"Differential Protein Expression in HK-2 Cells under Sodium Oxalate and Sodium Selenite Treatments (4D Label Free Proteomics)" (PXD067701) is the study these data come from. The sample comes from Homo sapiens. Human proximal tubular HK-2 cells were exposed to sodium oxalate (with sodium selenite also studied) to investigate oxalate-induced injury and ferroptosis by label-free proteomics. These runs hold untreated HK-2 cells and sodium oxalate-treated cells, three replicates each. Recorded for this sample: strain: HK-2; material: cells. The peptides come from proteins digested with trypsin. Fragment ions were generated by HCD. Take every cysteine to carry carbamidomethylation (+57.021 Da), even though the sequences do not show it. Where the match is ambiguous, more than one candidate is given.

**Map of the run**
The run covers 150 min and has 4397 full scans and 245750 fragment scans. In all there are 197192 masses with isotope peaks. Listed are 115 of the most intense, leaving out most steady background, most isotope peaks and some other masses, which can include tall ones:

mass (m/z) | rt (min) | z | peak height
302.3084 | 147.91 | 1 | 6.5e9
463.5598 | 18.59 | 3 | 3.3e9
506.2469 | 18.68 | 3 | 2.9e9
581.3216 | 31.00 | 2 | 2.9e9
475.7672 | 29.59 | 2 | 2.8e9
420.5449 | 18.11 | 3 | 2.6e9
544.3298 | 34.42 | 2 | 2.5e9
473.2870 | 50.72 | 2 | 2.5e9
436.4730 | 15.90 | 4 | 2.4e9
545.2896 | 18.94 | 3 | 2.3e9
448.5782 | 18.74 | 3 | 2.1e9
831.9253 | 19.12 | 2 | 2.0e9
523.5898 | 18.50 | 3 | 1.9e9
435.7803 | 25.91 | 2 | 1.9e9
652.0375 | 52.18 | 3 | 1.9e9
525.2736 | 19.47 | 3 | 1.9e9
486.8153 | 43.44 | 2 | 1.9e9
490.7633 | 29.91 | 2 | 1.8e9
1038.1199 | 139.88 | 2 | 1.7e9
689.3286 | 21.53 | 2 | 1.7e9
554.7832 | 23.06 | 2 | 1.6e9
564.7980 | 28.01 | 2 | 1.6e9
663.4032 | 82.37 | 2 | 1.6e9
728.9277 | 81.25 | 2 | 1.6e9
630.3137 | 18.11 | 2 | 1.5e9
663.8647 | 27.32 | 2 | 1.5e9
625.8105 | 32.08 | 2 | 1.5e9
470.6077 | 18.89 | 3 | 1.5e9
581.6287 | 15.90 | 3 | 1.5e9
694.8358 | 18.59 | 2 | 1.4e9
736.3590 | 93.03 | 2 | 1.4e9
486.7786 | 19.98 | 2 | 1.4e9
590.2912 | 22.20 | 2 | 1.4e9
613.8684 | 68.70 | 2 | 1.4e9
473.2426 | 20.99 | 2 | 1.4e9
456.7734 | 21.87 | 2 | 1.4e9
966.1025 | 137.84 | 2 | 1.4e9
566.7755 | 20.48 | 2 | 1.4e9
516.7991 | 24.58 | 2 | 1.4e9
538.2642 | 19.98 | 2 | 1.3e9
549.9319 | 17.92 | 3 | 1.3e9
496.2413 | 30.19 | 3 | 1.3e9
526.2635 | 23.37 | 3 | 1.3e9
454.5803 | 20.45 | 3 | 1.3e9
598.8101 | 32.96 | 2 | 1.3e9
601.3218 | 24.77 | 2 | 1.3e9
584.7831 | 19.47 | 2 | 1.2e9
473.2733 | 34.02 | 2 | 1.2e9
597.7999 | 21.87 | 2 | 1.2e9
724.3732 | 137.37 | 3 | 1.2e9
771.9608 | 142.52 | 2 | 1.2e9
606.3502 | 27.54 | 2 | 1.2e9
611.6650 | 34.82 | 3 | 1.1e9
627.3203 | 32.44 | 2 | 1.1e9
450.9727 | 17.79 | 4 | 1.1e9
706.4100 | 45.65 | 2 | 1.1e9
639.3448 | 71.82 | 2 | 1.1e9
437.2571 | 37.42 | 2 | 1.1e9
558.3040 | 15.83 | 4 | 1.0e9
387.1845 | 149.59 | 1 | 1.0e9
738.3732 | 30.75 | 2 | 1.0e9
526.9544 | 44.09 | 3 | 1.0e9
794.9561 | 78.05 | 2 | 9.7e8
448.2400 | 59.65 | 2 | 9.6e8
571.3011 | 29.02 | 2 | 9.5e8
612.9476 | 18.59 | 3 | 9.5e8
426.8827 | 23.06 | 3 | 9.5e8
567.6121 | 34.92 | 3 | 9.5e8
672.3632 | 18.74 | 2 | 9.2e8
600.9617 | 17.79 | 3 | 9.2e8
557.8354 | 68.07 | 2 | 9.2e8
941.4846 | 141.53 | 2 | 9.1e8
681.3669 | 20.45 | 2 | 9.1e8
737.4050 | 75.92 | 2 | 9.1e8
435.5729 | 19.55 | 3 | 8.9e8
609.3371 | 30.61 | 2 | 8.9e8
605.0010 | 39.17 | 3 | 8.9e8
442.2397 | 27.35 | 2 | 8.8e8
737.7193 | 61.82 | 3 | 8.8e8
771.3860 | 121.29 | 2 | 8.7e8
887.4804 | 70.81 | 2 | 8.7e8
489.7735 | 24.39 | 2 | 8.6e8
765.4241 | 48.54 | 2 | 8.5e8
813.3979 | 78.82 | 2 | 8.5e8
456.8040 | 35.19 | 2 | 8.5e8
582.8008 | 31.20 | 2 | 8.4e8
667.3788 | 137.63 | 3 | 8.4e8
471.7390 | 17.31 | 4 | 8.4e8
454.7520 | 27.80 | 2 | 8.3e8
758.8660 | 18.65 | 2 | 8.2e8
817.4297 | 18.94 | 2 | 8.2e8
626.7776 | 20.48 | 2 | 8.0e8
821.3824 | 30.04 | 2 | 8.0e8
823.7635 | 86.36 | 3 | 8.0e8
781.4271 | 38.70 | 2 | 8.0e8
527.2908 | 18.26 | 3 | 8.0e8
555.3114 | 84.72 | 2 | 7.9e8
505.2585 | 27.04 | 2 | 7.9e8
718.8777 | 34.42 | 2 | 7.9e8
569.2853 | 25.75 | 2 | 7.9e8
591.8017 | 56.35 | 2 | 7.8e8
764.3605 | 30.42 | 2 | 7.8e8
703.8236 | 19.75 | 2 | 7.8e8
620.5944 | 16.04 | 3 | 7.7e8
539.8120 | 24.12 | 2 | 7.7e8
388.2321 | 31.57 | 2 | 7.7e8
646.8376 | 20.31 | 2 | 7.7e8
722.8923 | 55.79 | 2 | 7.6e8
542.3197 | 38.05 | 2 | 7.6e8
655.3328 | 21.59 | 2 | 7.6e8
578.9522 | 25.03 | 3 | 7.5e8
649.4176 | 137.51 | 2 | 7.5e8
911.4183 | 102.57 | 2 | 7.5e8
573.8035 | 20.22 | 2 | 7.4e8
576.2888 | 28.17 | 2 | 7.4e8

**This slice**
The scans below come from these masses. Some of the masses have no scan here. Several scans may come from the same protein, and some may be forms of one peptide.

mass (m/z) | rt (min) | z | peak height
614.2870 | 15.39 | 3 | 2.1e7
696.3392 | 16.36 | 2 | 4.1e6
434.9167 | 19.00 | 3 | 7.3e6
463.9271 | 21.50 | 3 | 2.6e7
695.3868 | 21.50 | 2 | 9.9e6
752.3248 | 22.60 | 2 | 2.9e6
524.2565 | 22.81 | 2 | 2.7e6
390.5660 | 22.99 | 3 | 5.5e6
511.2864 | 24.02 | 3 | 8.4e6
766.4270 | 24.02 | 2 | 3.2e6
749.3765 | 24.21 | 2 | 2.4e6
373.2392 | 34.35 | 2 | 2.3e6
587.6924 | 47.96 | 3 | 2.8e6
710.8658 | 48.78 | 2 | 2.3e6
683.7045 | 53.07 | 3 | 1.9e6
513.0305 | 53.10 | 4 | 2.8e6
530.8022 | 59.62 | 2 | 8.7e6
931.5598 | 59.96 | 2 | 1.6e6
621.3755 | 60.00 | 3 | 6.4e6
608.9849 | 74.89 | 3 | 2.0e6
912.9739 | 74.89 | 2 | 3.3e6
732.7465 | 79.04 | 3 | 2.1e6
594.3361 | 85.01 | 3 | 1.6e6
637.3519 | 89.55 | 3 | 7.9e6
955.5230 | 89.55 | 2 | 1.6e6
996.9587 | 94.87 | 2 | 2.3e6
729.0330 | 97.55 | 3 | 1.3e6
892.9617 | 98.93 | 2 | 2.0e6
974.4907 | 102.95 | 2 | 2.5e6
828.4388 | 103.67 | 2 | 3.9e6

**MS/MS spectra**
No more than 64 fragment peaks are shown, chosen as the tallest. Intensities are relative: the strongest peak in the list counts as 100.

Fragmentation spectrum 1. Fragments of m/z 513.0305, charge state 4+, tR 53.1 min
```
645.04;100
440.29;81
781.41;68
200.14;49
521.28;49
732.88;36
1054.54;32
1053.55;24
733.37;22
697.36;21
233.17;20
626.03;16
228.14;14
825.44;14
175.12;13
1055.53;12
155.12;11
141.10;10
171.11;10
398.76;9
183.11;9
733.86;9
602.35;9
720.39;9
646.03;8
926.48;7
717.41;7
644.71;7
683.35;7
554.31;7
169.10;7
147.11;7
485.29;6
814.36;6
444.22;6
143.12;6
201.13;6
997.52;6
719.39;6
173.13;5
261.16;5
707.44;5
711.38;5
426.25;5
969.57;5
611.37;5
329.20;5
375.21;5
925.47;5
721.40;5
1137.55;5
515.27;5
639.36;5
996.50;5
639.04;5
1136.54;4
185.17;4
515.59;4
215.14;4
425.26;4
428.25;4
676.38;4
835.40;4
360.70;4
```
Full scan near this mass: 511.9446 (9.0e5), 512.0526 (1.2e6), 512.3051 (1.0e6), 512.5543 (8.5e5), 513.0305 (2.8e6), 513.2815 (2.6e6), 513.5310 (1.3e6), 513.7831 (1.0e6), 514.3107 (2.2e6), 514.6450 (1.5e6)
Matched peaks: 781.41 [y13++], 200.14 [a2], 521.28 [y13+++], 732.88 [y12++], 697.36 [y11++], 228.14 [b2], 175.12 [y1], 683.35 [y5], 554.31 [y4], 375.21 [b3], 1137.55 [y9 iso1], 639.36 [b6-NH3], 1136.54 [y9], 425.26 [y3]
Match: NIFLPATRPPCVEELHR
Posterior probability: 99%

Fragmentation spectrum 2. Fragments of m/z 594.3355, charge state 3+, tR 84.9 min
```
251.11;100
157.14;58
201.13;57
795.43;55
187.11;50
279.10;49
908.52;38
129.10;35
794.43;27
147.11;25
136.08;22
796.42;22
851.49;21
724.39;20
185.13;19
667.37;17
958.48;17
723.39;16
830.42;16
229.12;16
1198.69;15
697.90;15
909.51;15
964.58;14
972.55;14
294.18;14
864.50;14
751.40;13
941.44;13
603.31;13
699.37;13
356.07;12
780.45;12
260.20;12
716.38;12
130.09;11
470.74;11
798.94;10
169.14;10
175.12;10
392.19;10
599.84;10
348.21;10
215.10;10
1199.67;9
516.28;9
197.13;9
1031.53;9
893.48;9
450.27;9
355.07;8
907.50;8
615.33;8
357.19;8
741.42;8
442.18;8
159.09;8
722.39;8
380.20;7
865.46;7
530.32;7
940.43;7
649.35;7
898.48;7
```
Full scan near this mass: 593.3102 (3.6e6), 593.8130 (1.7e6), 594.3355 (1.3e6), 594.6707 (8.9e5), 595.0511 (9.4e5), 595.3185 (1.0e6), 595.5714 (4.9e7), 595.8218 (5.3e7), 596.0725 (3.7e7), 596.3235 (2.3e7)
Matched peaks: 157.14 [a2], 795.43 [b15-NH3++], 851.49 [y7], 185.13 [b2], 667.37 [y5], 1198.69 [y10], 697.90 [y12++], 964.58 [y8], 780.45 [y6], 798.94 [y14++], 175.12 [y1], 599.84 [y10++], 741.42 [y13++], 530.32 [y4]
Match: AIDSPVSFLALHNQIR
Posterior probability: 99%

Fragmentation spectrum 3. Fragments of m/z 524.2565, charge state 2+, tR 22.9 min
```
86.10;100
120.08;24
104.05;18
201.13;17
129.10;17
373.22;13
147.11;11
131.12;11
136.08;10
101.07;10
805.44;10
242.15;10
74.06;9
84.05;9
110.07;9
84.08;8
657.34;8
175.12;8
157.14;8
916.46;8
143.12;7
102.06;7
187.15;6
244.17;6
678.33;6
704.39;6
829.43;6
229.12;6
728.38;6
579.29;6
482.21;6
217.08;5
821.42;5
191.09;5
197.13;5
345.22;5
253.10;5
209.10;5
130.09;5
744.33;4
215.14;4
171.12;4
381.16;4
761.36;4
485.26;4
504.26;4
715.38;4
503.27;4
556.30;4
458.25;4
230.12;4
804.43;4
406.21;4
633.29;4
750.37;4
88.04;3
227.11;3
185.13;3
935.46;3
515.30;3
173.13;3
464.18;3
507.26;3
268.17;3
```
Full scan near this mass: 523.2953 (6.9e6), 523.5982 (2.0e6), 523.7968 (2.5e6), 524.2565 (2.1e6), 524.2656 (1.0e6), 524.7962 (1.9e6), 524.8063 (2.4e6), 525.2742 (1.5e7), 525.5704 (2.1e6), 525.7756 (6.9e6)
Matched peaks: 120.08 [immonium F], 104.05 [immonium M], 136.08 [immonium Y], 74.06 [immonium T], 657.34 [y5], 175.12 [y1], 916.46 [y8], 829.43 [y7], 728.38 [y6], 191.09 [a2], 485.26 [y3], 556.30 [y4], 406.21 [y7-H2O++]
Match: MSTATAFYR
Posterior probability: 95%

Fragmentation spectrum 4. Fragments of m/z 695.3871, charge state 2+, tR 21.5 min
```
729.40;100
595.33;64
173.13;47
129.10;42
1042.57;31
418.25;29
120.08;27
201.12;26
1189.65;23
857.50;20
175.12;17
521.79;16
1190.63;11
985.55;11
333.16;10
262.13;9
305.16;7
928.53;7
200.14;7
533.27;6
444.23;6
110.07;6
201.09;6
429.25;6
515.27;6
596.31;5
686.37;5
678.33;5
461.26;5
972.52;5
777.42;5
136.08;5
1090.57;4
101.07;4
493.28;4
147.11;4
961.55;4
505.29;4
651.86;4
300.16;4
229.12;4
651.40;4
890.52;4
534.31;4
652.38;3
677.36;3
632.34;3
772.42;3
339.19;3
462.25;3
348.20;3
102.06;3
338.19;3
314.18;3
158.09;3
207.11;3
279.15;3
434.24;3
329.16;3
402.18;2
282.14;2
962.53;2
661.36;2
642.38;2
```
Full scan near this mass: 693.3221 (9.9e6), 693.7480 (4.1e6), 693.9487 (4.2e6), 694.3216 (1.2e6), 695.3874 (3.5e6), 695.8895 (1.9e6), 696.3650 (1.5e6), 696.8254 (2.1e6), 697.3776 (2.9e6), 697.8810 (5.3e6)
Matched peaks: 729.40 [y7], 595.33 [y12++], 173.13 [a2], 1042.57 [y11], 418.25 [y4], 120.08 [immonium F], 201.12 [b2], 1189.65 [y12], 857.50 [b9], 175.12 [y1], 521.79 [y11++], 985.55 [y10], 333.16 [internal-FGGA], 928.53 [y9], 200.14 [internal-AK], 533.27 [b6], 444.23 [b5-H2O], 429.25 [b9++], 515.27 [b6-H2O], 686.37 [p-H2O++], 972.52 [b10], 493.28 [y10++], 651.86 [y13++], 300.16 [y3-NH3], 632.34 [y6], 462.25 [b5], 348.20 [b3], 314.18 [internal-GGAK], 158.09 [y1-NH3], 434.24 [a5]
Match: SIFGGAKPVDTAAR
Posterior probability: 99%

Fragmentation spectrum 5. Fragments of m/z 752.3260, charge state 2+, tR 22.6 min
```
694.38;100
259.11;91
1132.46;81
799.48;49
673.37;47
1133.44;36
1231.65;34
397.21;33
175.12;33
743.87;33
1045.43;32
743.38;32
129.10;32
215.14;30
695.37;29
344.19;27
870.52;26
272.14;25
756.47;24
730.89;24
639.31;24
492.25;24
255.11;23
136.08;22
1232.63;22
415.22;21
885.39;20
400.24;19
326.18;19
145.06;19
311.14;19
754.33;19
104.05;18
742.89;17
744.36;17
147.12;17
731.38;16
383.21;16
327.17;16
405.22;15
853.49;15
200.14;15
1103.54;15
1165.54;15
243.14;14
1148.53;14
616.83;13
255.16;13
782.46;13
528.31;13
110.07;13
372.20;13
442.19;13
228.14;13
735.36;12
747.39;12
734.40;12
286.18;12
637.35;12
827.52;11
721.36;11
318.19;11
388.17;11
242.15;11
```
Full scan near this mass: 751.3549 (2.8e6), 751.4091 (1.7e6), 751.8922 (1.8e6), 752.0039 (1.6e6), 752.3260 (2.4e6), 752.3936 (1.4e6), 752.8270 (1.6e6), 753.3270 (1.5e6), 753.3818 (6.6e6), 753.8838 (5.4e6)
Matched peaks: 259.11 [b3], 1132.46 [y10], 1045.43 [y9], 129.10 [y1-H2O], 344.19 [a4], 639.31 [y6], 492.25 [y5], 885.39 [y8], 145.06 [b2], 754.33 [y7], 104.05 [immonium M], 147.12 [y1], 405.22 [y4], 372.20 [b4], 442.19 [b5-NH3], 318.19 [y3]
Match: SGNISCMDFSSNGK
Posterior probability: 99%

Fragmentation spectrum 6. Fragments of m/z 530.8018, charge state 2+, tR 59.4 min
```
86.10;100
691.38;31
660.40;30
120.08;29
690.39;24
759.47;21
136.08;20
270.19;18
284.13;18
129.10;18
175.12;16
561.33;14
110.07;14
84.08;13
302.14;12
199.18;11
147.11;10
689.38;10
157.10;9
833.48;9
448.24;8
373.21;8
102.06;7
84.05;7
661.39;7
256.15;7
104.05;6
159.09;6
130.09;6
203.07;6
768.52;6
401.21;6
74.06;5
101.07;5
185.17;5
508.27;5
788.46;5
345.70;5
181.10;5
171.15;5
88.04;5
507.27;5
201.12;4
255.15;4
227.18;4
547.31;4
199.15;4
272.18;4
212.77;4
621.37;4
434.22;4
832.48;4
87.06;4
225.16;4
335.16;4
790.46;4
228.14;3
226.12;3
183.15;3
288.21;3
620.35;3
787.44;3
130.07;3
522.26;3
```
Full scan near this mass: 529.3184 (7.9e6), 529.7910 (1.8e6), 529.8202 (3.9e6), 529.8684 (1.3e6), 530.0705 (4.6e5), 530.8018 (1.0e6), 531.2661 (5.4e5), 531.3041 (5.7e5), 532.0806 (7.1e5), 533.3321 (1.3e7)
Matched peaks: 86.10 [immonium L/I], 660.40 [y5], 759.47 [y6], 284.13 [b3-H2O], 175.12 [y1], 561.33 [y4], 302.14 [b3], 448.24 [y3], 373.21 [a4], 203.07 [b2], 401.21 [b4], 88.04 [a1], 335.16 [y2]
Match: DSVVVLLCR
Posterior probability: 99%

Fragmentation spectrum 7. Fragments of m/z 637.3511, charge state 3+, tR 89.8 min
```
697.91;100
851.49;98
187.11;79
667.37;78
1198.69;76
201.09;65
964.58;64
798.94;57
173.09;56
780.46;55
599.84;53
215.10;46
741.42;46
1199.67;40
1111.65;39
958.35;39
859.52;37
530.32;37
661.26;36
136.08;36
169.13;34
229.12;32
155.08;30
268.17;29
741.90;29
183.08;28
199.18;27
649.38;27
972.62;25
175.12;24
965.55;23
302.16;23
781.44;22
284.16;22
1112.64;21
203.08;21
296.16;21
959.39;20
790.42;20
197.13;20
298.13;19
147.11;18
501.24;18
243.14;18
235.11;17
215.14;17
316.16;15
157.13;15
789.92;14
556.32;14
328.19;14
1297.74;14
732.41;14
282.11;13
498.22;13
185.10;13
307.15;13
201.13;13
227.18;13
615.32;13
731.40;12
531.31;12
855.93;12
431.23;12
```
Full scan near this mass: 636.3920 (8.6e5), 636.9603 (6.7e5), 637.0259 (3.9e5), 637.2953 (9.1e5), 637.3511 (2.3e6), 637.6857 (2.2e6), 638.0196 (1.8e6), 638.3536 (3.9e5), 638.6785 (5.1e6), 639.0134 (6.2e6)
Compared with scan 2, the neutral mass is about 129.05 Da heavier. The peaks in common include scan 2's y6, y7, y8, y10, y10++, y12++, y13++ and y14++.
Matched peaks: 697.91 [y12++], 851.49 [y7], 187.11 [internal-VS], 667.37 [y5], 1198.69 [y10], 201.09 [b2], 964.58 [y8], 798.94 [y14++], 173.09 [a2], 780.46 [y6], 599.84 [y10++], 741.42 [y13++], 1111.65 [y9], 169.13 [internal-PV-CO], 229.12 [internal-ID], 183.08 [b2-H2O], 649.38 [y11++], 175.12 [y1], 284.16 [internal-SPV], 296.16 [b3-H2O], 790.42 [y14-NH3++], 197.13 [internal-PV], 235.11 [internal-SF], 789.92 [y14-H2O++], 556.32 [y9++], 1297.74 [y11], 732.41 [y13-H2O++], 498.22 [b5-H2O], 185.10 [internal-SP], 201.13 [internal-ID-CO], 431.23 [internal-PVSF]
Match: EAIDSPVSFLALHNQIR
Posterior probability: 99%

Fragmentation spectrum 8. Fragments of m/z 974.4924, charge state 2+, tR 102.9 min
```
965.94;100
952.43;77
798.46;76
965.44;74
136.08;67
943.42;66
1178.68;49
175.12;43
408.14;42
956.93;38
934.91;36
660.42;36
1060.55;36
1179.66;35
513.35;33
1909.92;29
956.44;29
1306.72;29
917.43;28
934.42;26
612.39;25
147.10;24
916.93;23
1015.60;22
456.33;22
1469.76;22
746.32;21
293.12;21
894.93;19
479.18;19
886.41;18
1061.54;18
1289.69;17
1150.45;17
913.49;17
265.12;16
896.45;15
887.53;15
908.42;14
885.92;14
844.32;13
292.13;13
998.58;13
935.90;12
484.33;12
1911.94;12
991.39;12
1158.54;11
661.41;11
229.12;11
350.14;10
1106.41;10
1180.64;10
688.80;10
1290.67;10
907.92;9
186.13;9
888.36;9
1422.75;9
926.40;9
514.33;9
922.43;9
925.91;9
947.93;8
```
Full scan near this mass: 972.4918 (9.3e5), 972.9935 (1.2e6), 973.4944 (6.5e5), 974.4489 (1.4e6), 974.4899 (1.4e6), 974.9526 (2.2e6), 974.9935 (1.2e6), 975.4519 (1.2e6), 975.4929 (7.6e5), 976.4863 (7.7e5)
Matched peaks: 136.08 [immonium Y], 1178.68 [y10], 408.14 [b3], 660.42 [y6], 513.35 [y5], 1306.72 [y11], 1015.60 [y9], 456.33 [y4], 1469.76 [y12], 293.12 [b2], 479.18 [b4], 1289.69 [y11-NH3], 265.12 [a2], 887.53 [y8], 998.58 [y9-NH3], 350.14 [internal-DAY]
Match: YEDAYQYQNIFGPLVK
Posterior probability: 99%

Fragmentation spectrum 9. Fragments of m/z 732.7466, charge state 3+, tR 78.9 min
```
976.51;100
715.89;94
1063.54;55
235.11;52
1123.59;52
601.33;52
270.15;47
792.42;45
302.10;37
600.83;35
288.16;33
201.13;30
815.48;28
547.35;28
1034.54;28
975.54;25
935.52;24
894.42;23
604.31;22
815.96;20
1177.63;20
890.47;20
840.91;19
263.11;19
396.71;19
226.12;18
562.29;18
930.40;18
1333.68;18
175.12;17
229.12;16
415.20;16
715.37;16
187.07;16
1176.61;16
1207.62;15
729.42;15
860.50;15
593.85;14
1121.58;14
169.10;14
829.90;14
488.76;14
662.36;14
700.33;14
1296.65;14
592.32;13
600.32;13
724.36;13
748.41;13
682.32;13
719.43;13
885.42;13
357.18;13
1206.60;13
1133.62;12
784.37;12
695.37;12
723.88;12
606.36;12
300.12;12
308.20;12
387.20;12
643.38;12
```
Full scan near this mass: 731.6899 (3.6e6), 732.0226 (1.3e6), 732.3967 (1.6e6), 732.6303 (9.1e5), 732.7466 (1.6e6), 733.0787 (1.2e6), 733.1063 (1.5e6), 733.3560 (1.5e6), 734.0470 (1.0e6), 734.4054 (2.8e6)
Matched peaks: 715.89 [y13++], 1123.59 [y10], 792.42 [y7], 396.71 [y7++], 562.29 [y10++], 1333.68 [y12], 175.12 [y1], 695.37 [y6], 606.36 [b7-H2O]
Match: AAAPLSIAAPPLPAYPPAHSQR
Posterior probability: 90%

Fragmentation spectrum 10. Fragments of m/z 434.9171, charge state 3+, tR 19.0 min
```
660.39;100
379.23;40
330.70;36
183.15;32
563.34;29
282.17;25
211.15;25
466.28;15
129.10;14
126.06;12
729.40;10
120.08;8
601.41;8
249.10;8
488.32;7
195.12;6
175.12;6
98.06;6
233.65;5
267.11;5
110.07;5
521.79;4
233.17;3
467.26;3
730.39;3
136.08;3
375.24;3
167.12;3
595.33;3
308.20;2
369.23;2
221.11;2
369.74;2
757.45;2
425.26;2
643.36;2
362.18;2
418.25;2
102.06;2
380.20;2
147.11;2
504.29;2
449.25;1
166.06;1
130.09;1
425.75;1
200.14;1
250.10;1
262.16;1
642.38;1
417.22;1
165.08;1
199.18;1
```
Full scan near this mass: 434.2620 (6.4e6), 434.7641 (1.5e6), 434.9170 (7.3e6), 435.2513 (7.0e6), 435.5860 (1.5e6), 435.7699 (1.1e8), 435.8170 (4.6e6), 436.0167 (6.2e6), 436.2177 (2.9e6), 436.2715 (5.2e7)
Relative to scan 4, the neutral mass is about 87.03 Da lighter. Shared peaks include that scan's y1, y4, y7, y11++ and y12++.
Matched peaks: 729.40 [y7], 120.08 [immonium F], 175.12 [y1], 521.79 [y11++], 233.17 [a2], 595.33 [y12++], 418.25 [y4]
Match: IFGGAKPVDTAAR
Posterior probability: 65%

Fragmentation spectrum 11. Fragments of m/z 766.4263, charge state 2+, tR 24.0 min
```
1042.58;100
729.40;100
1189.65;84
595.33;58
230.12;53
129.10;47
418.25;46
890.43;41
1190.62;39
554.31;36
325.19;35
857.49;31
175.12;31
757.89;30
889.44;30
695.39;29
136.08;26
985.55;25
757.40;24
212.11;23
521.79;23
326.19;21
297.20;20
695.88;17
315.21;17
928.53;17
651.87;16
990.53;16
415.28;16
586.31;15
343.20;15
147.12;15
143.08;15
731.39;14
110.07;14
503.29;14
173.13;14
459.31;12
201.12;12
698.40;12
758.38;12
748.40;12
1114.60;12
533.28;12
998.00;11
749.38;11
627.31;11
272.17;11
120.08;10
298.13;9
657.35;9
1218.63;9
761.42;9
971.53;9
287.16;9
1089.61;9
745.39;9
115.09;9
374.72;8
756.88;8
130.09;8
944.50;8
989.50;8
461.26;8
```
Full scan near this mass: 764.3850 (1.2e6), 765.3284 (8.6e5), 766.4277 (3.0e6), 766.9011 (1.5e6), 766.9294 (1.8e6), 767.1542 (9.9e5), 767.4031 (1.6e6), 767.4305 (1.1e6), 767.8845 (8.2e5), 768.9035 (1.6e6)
Against scan 4, the neutral mass is about 142.08 Da heavier. Shared peaks include scan 4's y7, y9, y10, y11, y11++, y12, y12++ and y13++. Shifted by that mass: scan 4's b2 to 343.20 (b4 here), b10 to 1114.60 (b12 here).
Matched peaks: 1042.58 [y11], 729.40 [y7], 1189.65 [y12], 595.33 [y12++], 230.12 [b3], 418.25 [y4], 325.19 [b4-H2O], 857.49 [y8], 175.12 [y1], 695.39 [y14++], 985.55 [y10], 212.11 [b3-H2O], 521.79 [y11++], 928.53 [y9], 651.87 [y13++], 343.20 [b4], 143.08 [b2], 173.13 [internal-SI-CO], 201.12 [internal-SI], 1114.60 [b12], 533.28 [y5], 120.08 [immonium F], 657.35 [b8-H2O], 115.09 [a2]
Match: AASIFGGAKPVDTAAR
Posterior probability: 99%

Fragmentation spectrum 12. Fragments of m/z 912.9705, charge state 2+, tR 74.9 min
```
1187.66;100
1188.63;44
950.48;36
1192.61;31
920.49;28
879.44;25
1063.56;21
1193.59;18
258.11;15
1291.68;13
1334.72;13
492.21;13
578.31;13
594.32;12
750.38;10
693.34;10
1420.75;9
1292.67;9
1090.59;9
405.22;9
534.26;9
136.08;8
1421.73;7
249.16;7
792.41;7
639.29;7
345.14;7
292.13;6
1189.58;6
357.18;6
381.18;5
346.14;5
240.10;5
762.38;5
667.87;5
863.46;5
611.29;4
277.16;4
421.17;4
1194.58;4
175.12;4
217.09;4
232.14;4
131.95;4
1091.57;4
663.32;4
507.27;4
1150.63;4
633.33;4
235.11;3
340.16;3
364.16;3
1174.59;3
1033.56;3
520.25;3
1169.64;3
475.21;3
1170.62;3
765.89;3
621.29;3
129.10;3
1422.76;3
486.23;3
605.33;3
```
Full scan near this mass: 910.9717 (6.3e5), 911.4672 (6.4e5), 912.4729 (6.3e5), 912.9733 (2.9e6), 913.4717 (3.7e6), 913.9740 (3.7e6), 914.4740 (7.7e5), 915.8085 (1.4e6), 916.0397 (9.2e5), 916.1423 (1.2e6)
Matched peaks: 950.48 [y9], 1192.61 [y11], 879.44 [y8], 1063.56 [y10], 1291.68 [y12], 578.31 [y5], 693.34 [y6], 405.22 [b3], 534.26 [b4], 136.08 [immonium Y], 249.16 [a2], 792.41 [y7], 357.18 [internal-QEV], 762.38 [b6], 277.16 [b2], 421.17 [internal-YQE], 175.12 [y1], 232.14 [y2], 507.27 [y4], 633.33 [b5], 1174.59 [y11-H2O], 765.89 [y14-H2O++]
Match: LYQEVEIASVDAFQGR
Posterior probability: 99%

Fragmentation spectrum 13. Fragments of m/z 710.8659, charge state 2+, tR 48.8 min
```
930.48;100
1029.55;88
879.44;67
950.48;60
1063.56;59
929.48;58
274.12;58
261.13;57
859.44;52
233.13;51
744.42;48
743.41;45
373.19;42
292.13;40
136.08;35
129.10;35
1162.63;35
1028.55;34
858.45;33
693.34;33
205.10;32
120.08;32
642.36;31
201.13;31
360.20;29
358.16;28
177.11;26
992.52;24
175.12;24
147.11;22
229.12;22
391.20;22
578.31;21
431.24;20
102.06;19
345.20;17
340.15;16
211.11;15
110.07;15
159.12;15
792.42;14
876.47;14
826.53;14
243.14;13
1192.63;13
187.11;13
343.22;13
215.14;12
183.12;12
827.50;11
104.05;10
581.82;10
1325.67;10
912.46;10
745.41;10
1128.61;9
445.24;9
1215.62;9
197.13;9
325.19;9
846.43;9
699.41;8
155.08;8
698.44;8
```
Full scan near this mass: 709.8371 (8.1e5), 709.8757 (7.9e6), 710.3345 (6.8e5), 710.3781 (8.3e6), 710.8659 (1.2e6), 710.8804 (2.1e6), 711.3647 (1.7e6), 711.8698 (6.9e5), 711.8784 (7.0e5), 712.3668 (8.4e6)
Relative to scan 12, the neutral mass is about 404.21 Da lighter. Recurring here: scan 12's y1, y5, y6, y7, y8, y9, y10 and y11. Shifted by that mass: that scan's b5 to 229.12 (b2 here), b6 to 358.16 (b3 here).
Matched peaks: 879.44 [y8], 950.48 [y9], 1063.56 [y10], 693.34 [y6], 120.08 [immonium F], 201.13 [a2], 360.20 [y3], 358.16 [b3], 175.12 [y1], 229.12 [b2], 578.31 [y5], 102.06 [a1], 340.15 [b3-H2O], 211.11 [b2-H2O], 792.42 [y7], 1192.63 [y11]
Match: EVEIASVDAFQGR
Posterior probability: 99%

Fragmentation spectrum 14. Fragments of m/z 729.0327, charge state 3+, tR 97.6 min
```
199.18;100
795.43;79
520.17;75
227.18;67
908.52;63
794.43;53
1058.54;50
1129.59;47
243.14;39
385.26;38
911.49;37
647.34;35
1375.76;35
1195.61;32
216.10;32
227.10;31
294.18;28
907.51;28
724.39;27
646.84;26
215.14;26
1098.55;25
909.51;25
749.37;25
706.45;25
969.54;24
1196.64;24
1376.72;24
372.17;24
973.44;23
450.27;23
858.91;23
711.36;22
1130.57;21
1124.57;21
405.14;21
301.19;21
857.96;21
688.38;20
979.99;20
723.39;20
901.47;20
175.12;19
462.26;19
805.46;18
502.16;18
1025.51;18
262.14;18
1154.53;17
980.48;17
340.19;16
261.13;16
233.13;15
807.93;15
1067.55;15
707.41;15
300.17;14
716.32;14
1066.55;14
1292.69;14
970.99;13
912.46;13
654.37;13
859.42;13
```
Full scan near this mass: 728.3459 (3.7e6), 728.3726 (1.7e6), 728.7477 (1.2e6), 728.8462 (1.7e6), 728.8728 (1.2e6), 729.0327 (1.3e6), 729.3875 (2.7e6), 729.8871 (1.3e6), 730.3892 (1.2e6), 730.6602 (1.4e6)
Matched peaks: 1098.55 [y9], 973.44 [b8], 175.12 [y1], 716.32 [b6], 654.37 [y5]
Match: HACSLFQELESDIQLTHR as its M+1 isotope
Posterior probability: 45%

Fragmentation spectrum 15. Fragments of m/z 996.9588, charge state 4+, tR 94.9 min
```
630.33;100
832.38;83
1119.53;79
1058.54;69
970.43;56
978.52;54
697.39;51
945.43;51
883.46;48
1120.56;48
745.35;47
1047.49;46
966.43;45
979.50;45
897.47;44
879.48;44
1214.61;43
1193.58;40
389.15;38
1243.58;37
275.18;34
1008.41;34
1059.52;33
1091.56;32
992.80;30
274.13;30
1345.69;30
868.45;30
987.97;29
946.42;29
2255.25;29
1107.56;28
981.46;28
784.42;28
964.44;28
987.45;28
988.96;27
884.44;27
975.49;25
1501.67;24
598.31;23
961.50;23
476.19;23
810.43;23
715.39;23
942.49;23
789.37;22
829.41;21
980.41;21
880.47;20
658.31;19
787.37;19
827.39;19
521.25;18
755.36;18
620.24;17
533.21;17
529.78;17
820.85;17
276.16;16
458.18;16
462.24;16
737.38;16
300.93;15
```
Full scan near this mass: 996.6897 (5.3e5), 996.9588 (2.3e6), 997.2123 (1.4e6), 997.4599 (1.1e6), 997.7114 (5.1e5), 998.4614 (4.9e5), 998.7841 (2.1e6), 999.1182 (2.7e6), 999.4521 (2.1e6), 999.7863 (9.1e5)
Matched peaks: 832.38 [y7], 1119.53 [y21++], 1058.54 [y9], 945.43 [y8], 745.35 [y6], 1214.61 [y11], 389.15 [b4], 275.18 [y2], 1008.41 [b10], 992.80 [y28+++], 274.13 [b3], 476.19 [b5], 942.49 [y17++], 829.41 [y23+++], 658.31 [y5], 521.25 [y4], 620.24 [b7], 533.21 [b6], 529.78 [y9++], 458.18 [b5-H2O], 737.38 [y14++]
Match: MAADSGSCDISSNSDTFGSPIHCISTAGVLLSSHMDQK as its M+1 isotope
Posterior probability: 90%

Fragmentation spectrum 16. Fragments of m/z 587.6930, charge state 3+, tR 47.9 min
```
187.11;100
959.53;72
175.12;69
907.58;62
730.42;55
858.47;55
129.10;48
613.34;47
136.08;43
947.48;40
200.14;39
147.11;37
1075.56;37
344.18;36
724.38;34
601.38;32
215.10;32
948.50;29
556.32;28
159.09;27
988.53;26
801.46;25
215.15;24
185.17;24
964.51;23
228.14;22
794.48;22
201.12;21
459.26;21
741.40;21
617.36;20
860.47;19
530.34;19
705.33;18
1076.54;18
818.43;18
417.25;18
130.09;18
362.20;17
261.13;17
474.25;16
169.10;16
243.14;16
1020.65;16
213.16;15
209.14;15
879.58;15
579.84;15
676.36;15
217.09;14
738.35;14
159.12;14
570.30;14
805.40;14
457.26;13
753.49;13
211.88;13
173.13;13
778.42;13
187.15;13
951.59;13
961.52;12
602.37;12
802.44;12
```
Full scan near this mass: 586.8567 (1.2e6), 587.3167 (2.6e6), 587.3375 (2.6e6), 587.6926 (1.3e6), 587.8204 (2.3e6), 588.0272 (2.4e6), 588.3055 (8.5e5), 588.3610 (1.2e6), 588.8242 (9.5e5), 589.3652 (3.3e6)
Matched peaks: 187.11 [y2-NH3], 907.58 [b8], 129.10 [y1-H2O], 613.34 [y7], 147.11 [y1], 724.38 [y8-NH3], 185.17 [a2], 794.48 [b7], 459.26 [y5], 130.09 [y1-NH3], 362.20 [y4], 1020.65 [b9], 213.16 [b2], 879.58 [a8]
Match: VLQRPLSLIQGPPGTGK
Posterior probability: 99%

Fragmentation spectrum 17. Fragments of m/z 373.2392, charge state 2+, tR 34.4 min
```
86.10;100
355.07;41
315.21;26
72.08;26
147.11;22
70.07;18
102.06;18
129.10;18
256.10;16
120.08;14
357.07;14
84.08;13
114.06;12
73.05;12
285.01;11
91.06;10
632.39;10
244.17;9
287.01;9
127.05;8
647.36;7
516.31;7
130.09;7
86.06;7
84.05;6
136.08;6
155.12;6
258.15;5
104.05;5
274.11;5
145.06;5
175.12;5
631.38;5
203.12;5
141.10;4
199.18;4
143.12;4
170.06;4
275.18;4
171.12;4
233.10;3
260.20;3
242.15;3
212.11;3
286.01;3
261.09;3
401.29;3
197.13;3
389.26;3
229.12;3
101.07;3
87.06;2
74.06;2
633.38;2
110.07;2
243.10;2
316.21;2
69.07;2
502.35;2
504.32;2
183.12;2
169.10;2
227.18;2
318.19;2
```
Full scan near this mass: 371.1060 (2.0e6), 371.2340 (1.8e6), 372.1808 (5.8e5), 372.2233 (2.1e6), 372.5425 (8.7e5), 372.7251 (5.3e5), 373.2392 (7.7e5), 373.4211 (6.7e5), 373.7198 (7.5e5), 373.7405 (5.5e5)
Matched peaks: 86.10 [immonium L/I], 315.21 [y3], 147.11 [y1], 70.07 [immonium P], 129.10 [y1-H2O], 120.08 [immonium F], 84.08 [immonium K-NH3], 632.39 [y6], 130.09 [y1-NH3], 143.12 [a2], 171.12 [b2], 318.19 [b3]
Match: LGFIPAK
Posterior probability: 90%

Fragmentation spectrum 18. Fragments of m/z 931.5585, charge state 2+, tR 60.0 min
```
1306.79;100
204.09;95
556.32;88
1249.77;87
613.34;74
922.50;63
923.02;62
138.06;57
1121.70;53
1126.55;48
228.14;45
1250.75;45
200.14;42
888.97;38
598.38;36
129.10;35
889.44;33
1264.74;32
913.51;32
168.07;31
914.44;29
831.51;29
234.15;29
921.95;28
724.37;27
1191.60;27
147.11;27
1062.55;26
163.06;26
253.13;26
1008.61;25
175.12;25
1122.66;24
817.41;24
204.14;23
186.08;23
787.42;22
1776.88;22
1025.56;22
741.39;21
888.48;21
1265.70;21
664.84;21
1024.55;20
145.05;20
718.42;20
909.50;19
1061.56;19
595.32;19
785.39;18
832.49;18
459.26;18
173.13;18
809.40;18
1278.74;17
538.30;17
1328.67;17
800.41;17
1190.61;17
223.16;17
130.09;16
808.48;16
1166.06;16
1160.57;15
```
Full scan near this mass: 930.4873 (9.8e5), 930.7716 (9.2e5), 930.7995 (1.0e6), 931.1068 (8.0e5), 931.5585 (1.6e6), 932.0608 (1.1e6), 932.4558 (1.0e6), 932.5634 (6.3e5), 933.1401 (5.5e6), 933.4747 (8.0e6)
Against scan 16, the neutral mass is about 101.05 Da heavier. Shared peaks include scan 16's y1, y5 and y7. Shifted by that mass: scan 16's b8 to 1008.61 (b9 here), b9 to 1121.70 (b10 here).
Matched peaks: 1306.79 [b12], 556.32 [y6], 1249.77 [b11], 613.34 [y7], 1121.70 [b10], 598.38 [b5], 129.10 [y1-H2O], 1264.74 [y13], 831.51 [y16++], 724.37 [y8-NH3], 147.11 [y1], 1008.61 [b9], 204.14 [y2], 741.39 [y8], 595.32 [y7-H2O], 459.26 [y5], 173.13 [a2], 538.30 [y6-H2O], 130.09 [y1-NH3]
Match: TVLQRPLSLIQGPPGTGK
Posterior probability: 90%

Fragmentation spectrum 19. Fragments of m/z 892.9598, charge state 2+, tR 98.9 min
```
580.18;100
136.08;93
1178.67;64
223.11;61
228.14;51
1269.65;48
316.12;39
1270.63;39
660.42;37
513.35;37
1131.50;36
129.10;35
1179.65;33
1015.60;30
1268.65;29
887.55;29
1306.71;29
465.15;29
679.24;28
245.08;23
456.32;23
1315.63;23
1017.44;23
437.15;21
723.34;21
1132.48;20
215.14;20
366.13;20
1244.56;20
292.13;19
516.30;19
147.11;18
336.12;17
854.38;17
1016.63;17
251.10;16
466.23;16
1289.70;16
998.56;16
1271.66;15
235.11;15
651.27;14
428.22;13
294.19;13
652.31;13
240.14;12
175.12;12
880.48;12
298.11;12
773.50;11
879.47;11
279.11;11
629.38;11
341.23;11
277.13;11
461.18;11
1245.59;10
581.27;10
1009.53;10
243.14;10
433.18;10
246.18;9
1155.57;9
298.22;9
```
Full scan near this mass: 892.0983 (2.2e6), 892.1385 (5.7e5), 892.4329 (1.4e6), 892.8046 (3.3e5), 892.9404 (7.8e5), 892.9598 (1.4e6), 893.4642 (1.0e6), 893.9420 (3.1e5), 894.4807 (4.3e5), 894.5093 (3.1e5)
Against scan 8, the neutral mass is about 163.07 Da lighter. Shared peaks include scan 8's y4, y5, y6, y8, y9 and y10. Shifted by that mass: that scan's b3 to 245.08 (b2 here), b4 to 316.12 (b3 here).
Matched peaks: 136.08 [immonium Y], 1178.67 [y10], 316.12 [b3], 660.42 [y6], 513.35 [y5], 129.10 [y1-H2O], 1015.60 [y9], 887.55 [y8], 245.08 [b2], 456.32 [y4], 147.11 [y1], 1289.70 [y11-NH3], 298.11 [b3-H2O], 773.50 [y7], 246.18 [y2]
Match: EDAYQYQNIFGPLVK
Posterior probability: 99%

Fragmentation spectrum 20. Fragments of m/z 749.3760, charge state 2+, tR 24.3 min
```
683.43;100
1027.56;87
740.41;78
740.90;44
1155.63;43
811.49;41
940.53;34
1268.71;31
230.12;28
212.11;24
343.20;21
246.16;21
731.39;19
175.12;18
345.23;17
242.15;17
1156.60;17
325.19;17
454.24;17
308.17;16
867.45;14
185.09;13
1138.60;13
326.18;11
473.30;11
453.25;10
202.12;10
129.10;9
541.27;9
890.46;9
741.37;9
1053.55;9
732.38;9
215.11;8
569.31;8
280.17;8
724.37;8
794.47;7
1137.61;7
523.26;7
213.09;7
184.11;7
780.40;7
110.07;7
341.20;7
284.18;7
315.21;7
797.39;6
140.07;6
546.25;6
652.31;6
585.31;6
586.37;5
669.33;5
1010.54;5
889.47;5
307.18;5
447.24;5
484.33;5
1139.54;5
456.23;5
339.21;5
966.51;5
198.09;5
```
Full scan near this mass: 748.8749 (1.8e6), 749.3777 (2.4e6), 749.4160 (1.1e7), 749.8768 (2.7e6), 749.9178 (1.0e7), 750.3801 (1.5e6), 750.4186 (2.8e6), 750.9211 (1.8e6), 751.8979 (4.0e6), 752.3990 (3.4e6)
Matched peaks: 867.45 [y7], 129.10 [y1-H2O], 1053.55 [y9], 215.11 [b2], 780.40 [y6], 110.07 [immonium H], 284.18 [y2], 447.24 [y3], 966.51 [y8]
Match: VDETSVSGYIYHK
Posterior probability: 90%

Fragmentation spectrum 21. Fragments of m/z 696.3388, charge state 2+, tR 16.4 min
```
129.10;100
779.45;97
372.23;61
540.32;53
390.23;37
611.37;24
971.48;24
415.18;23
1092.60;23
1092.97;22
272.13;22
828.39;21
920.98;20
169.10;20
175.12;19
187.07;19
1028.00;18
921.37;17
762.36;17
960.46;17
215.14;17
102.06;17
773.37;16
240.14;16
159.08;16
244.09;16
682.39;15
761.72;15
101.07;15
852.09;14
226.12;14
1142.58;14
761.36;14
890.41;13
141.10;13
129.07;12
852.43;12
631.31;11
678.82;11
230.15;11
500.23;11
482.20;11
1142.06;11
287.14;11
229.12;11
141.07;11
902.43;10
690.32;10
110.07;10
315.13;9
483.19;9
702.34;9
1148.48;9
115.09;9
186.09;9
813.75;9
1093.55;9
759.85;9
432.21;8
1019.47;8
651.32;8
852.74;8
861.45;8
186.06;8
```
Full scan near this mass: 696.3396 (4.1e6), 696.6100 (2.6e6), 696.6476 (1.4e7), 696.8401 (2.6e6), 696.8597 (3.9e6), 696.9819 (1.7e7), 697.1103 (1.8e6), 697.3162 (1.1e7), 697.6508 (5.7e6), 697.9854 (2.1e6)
Matched peaks: 415.18 [y3-NH3], 175.12 [y1], 960.46 [b10], 102.06 [immonium E], 773.37 [y8], 761.36 [b7], 631.31 [y6], 902.43 [y9], 690.32 [b6], 702.34 [y7], 432.21 [y3]
Match: GRFEEAAGAAPCR
Posterior probability: 85%

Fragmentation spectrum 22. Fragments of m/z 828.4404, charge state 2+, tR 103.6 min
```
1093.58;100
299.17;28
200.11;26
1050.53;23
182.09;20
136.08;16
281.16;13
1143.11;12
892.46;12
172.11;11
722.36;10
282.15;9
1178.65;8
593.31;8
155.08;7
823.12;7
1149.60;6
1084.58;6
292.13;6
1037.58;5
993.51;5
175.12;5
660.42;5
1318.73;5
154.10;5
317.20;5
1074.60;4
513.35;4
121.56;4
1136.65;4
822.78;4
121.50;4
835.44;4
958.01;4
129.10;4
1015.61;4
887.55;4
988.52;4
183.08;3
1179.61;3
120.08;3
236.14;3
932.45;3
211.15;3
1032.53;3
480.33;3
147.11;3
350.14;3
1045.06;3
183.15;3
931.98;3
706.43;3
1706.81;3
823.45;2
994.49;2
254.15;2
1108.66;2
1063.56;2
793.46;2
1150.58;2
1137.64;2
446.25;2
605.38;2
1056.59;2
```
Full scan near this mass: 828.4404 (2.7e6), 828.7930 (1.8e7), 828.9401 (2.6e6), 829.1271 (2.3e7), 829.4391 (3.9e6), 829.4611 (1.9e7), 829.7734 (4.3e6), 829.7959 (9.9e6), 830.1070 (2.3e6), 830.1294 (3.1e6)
Compared with scan 19, the neutral mass is about 129.04 Da lighter. The peaks in common include that scan's y1, y5, y6, y8 and y9.
Matched peaks: 136.08 [immonium Y], 660.42 [y6], 513.35 [y5], 129.10 [y1-H2O], 1015.61 [y9], 887.55 [y8], 120.08 [immonium F], 147.11 [y1], 350.14 [b3]
Match: DAYQYQNIFGPLVK
Posterior probability: 85%

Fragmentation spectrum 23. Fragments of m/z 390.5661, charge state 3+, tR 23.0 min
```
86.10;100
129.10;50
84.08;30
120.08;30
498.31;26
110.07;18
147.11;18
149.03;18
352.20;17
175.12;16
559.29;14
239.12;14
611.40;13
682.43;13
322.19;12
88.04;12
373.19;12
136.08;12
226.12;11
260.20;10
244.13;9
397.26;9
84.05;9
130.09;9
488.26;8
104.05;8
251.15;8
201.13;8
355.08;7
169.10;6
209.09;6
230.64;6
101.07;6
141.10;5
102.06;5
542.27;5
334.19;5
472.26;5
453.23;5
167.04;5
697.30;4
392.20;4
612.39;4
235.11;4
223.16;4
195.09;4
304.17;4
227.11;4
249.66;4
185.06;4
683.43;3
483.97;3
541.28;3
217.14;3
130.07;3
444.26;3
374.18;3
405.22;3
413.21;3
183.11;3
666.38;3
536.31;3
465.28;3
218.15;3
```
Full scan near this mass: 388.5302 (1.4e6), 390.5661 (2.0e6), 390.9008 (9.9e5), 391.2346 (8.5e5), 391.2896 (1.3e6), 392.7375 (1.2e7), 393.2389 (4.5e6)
Matched peaks: 86.10 [immonium L/I], 129.10 [y1-H2O], 84.08 [immonium K-NH3], 120.08 [immonium F], 498.31 [y4], 110.07 [immonium H], 147.11 [y1], 352.20 [internal-ITH], 559.29 [b5], 239.12 [internal-TH], 611.40 [y5], 682.43 [y6], 88.04 [a1], 373.19 [b3-H2O], 226.12 [b2-H2O], 260.20 [y2], 244.13 [b2], 397.26 [y3], 130.09 [y1-NH3], 488.26 [b4], 251.15 [internal-HL], 169.10 [internal-PA], 141.10 [internal-PA-CO], 542.27 [b5-NH3], 334.19 [internal-ITH-H2O], 223.16 [internal-HL-CO], 249.66 [y4++], 541.28 [b5-H2O]
Match: DKFPAITHLK
Posterior probability: 99%

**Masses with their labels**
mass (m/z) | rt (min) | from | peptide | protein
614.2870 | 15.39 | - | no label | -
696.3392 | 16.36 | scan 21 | GRFEEAAGAAPCR | TBL2
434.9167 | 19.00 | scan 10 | IFGGAKPVDTAAR (uncertain) | EIF4B, if the peptide is right
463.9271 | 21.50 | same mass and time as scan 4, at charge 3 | SIFGGAKPVDTAAR | EIF4B
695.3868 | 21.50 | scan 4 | SIFGGAKPVDTAAR | EIF4B
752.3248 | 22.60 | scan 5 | SGNISCMDFSSNGK | TBL2
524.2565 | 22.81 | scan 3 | MSTATAFYR | MGST1
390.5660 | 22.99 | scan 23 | DKFPAITHLK | MED16
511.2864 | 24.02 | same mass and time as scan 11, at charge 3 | AASIFGGAKPVDTAAR | EIF4B
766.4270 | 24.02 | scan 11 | AASIFGGAKPVDTAAR | EIF4B
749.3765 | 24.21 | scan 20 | VDETSVSGYIYHK | UPF1
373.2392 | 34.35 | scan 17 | LGFIPAK | UPF1
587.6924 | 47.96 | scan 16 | VLQRPLSLIQGPPGTGK | UPF1
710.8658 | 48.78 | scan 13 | EVEIASVDAFQGR | UPF1
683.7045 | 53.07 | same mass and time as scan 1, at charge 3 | NIFLPATRPPCVEELHR | NHS
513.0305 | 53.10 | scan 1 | NIFLPATRPPCVEELHR | NHS
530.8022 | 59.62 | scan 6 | DSVVVLLCR | UPF1
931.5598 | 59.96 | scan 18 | TVLQRPLSLIQGPPGTGK | UPF1
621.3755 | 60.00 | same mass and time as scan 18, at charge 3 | TVLQRPLSLIQGPPGTGK | UPF1
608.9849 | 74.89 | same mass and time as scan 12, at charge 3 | LYQEVEIASVDAFQGR | UPF1
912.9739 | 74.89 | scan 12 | LYQEVEIASVDAFQGR | UPF1
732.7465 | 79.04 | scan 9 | AAAPLSIAAPPLPAYPPAHSQR | NHS
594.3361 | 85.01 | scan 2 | AIDSPVSFLALHNQIR | UPF1
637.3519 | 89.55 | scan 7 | EAIDSPVSFLALHNQIR | UPF1
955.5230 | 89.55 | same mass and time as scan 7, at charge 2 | EAIDSPVSFLALHNQIR | UPF1
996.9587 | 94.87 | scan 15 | MAADSGSCDISSNSDTFGSPIHCISTAGVLLSSHMDQK as its M+1 isotope | NHS
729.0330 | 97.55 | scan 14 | HACSLFQELESDIQLTHR as its M+1 isotope (only a guess) | NHS, if the peptide is right
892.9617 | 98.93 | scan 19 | EDAYQYQNIFGPLVK | UPF1
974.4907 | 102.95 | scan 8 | YEDAYQYQNIFGPLVK | UPF1
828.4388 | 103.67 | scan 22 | DAYQYQNIFGPLVK | UPF1

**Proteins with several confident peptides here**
- Scans 1, 9 and 15: 3 peptides of Actin remodeling regulator NHS (NHS, Q6T4R5). These scans cover residues 212-228, 252-273 and 587-624 of its 1651 residues. Scan 14 may belong here too.
- Scans 2, 6, 7, 8, 12, 13, 16, 17, 18, 19, 20 and 22: 12 peptides of Regulator of nonsense transcripts 1 (UPF1, Q92900). These scans cover residues 194-200, 202-210, 296-311, 443-455, 492-509, 561-577 and 828-843 of its 1129 residues.
- Scans 4 and 11: 2 peptides of Eukaryotic translation initiation factor 4B (EIF4B, P23588). These scans cover residues 357-372 of its 611 residues. Scan 10 may belong here too.
- Scans 5 and 21: 2 peptides of Transducin beta-like protein 2 (TBL2, Q9Y4P3). These scans cover residues 90-103 and 324-336 of its 447 residues.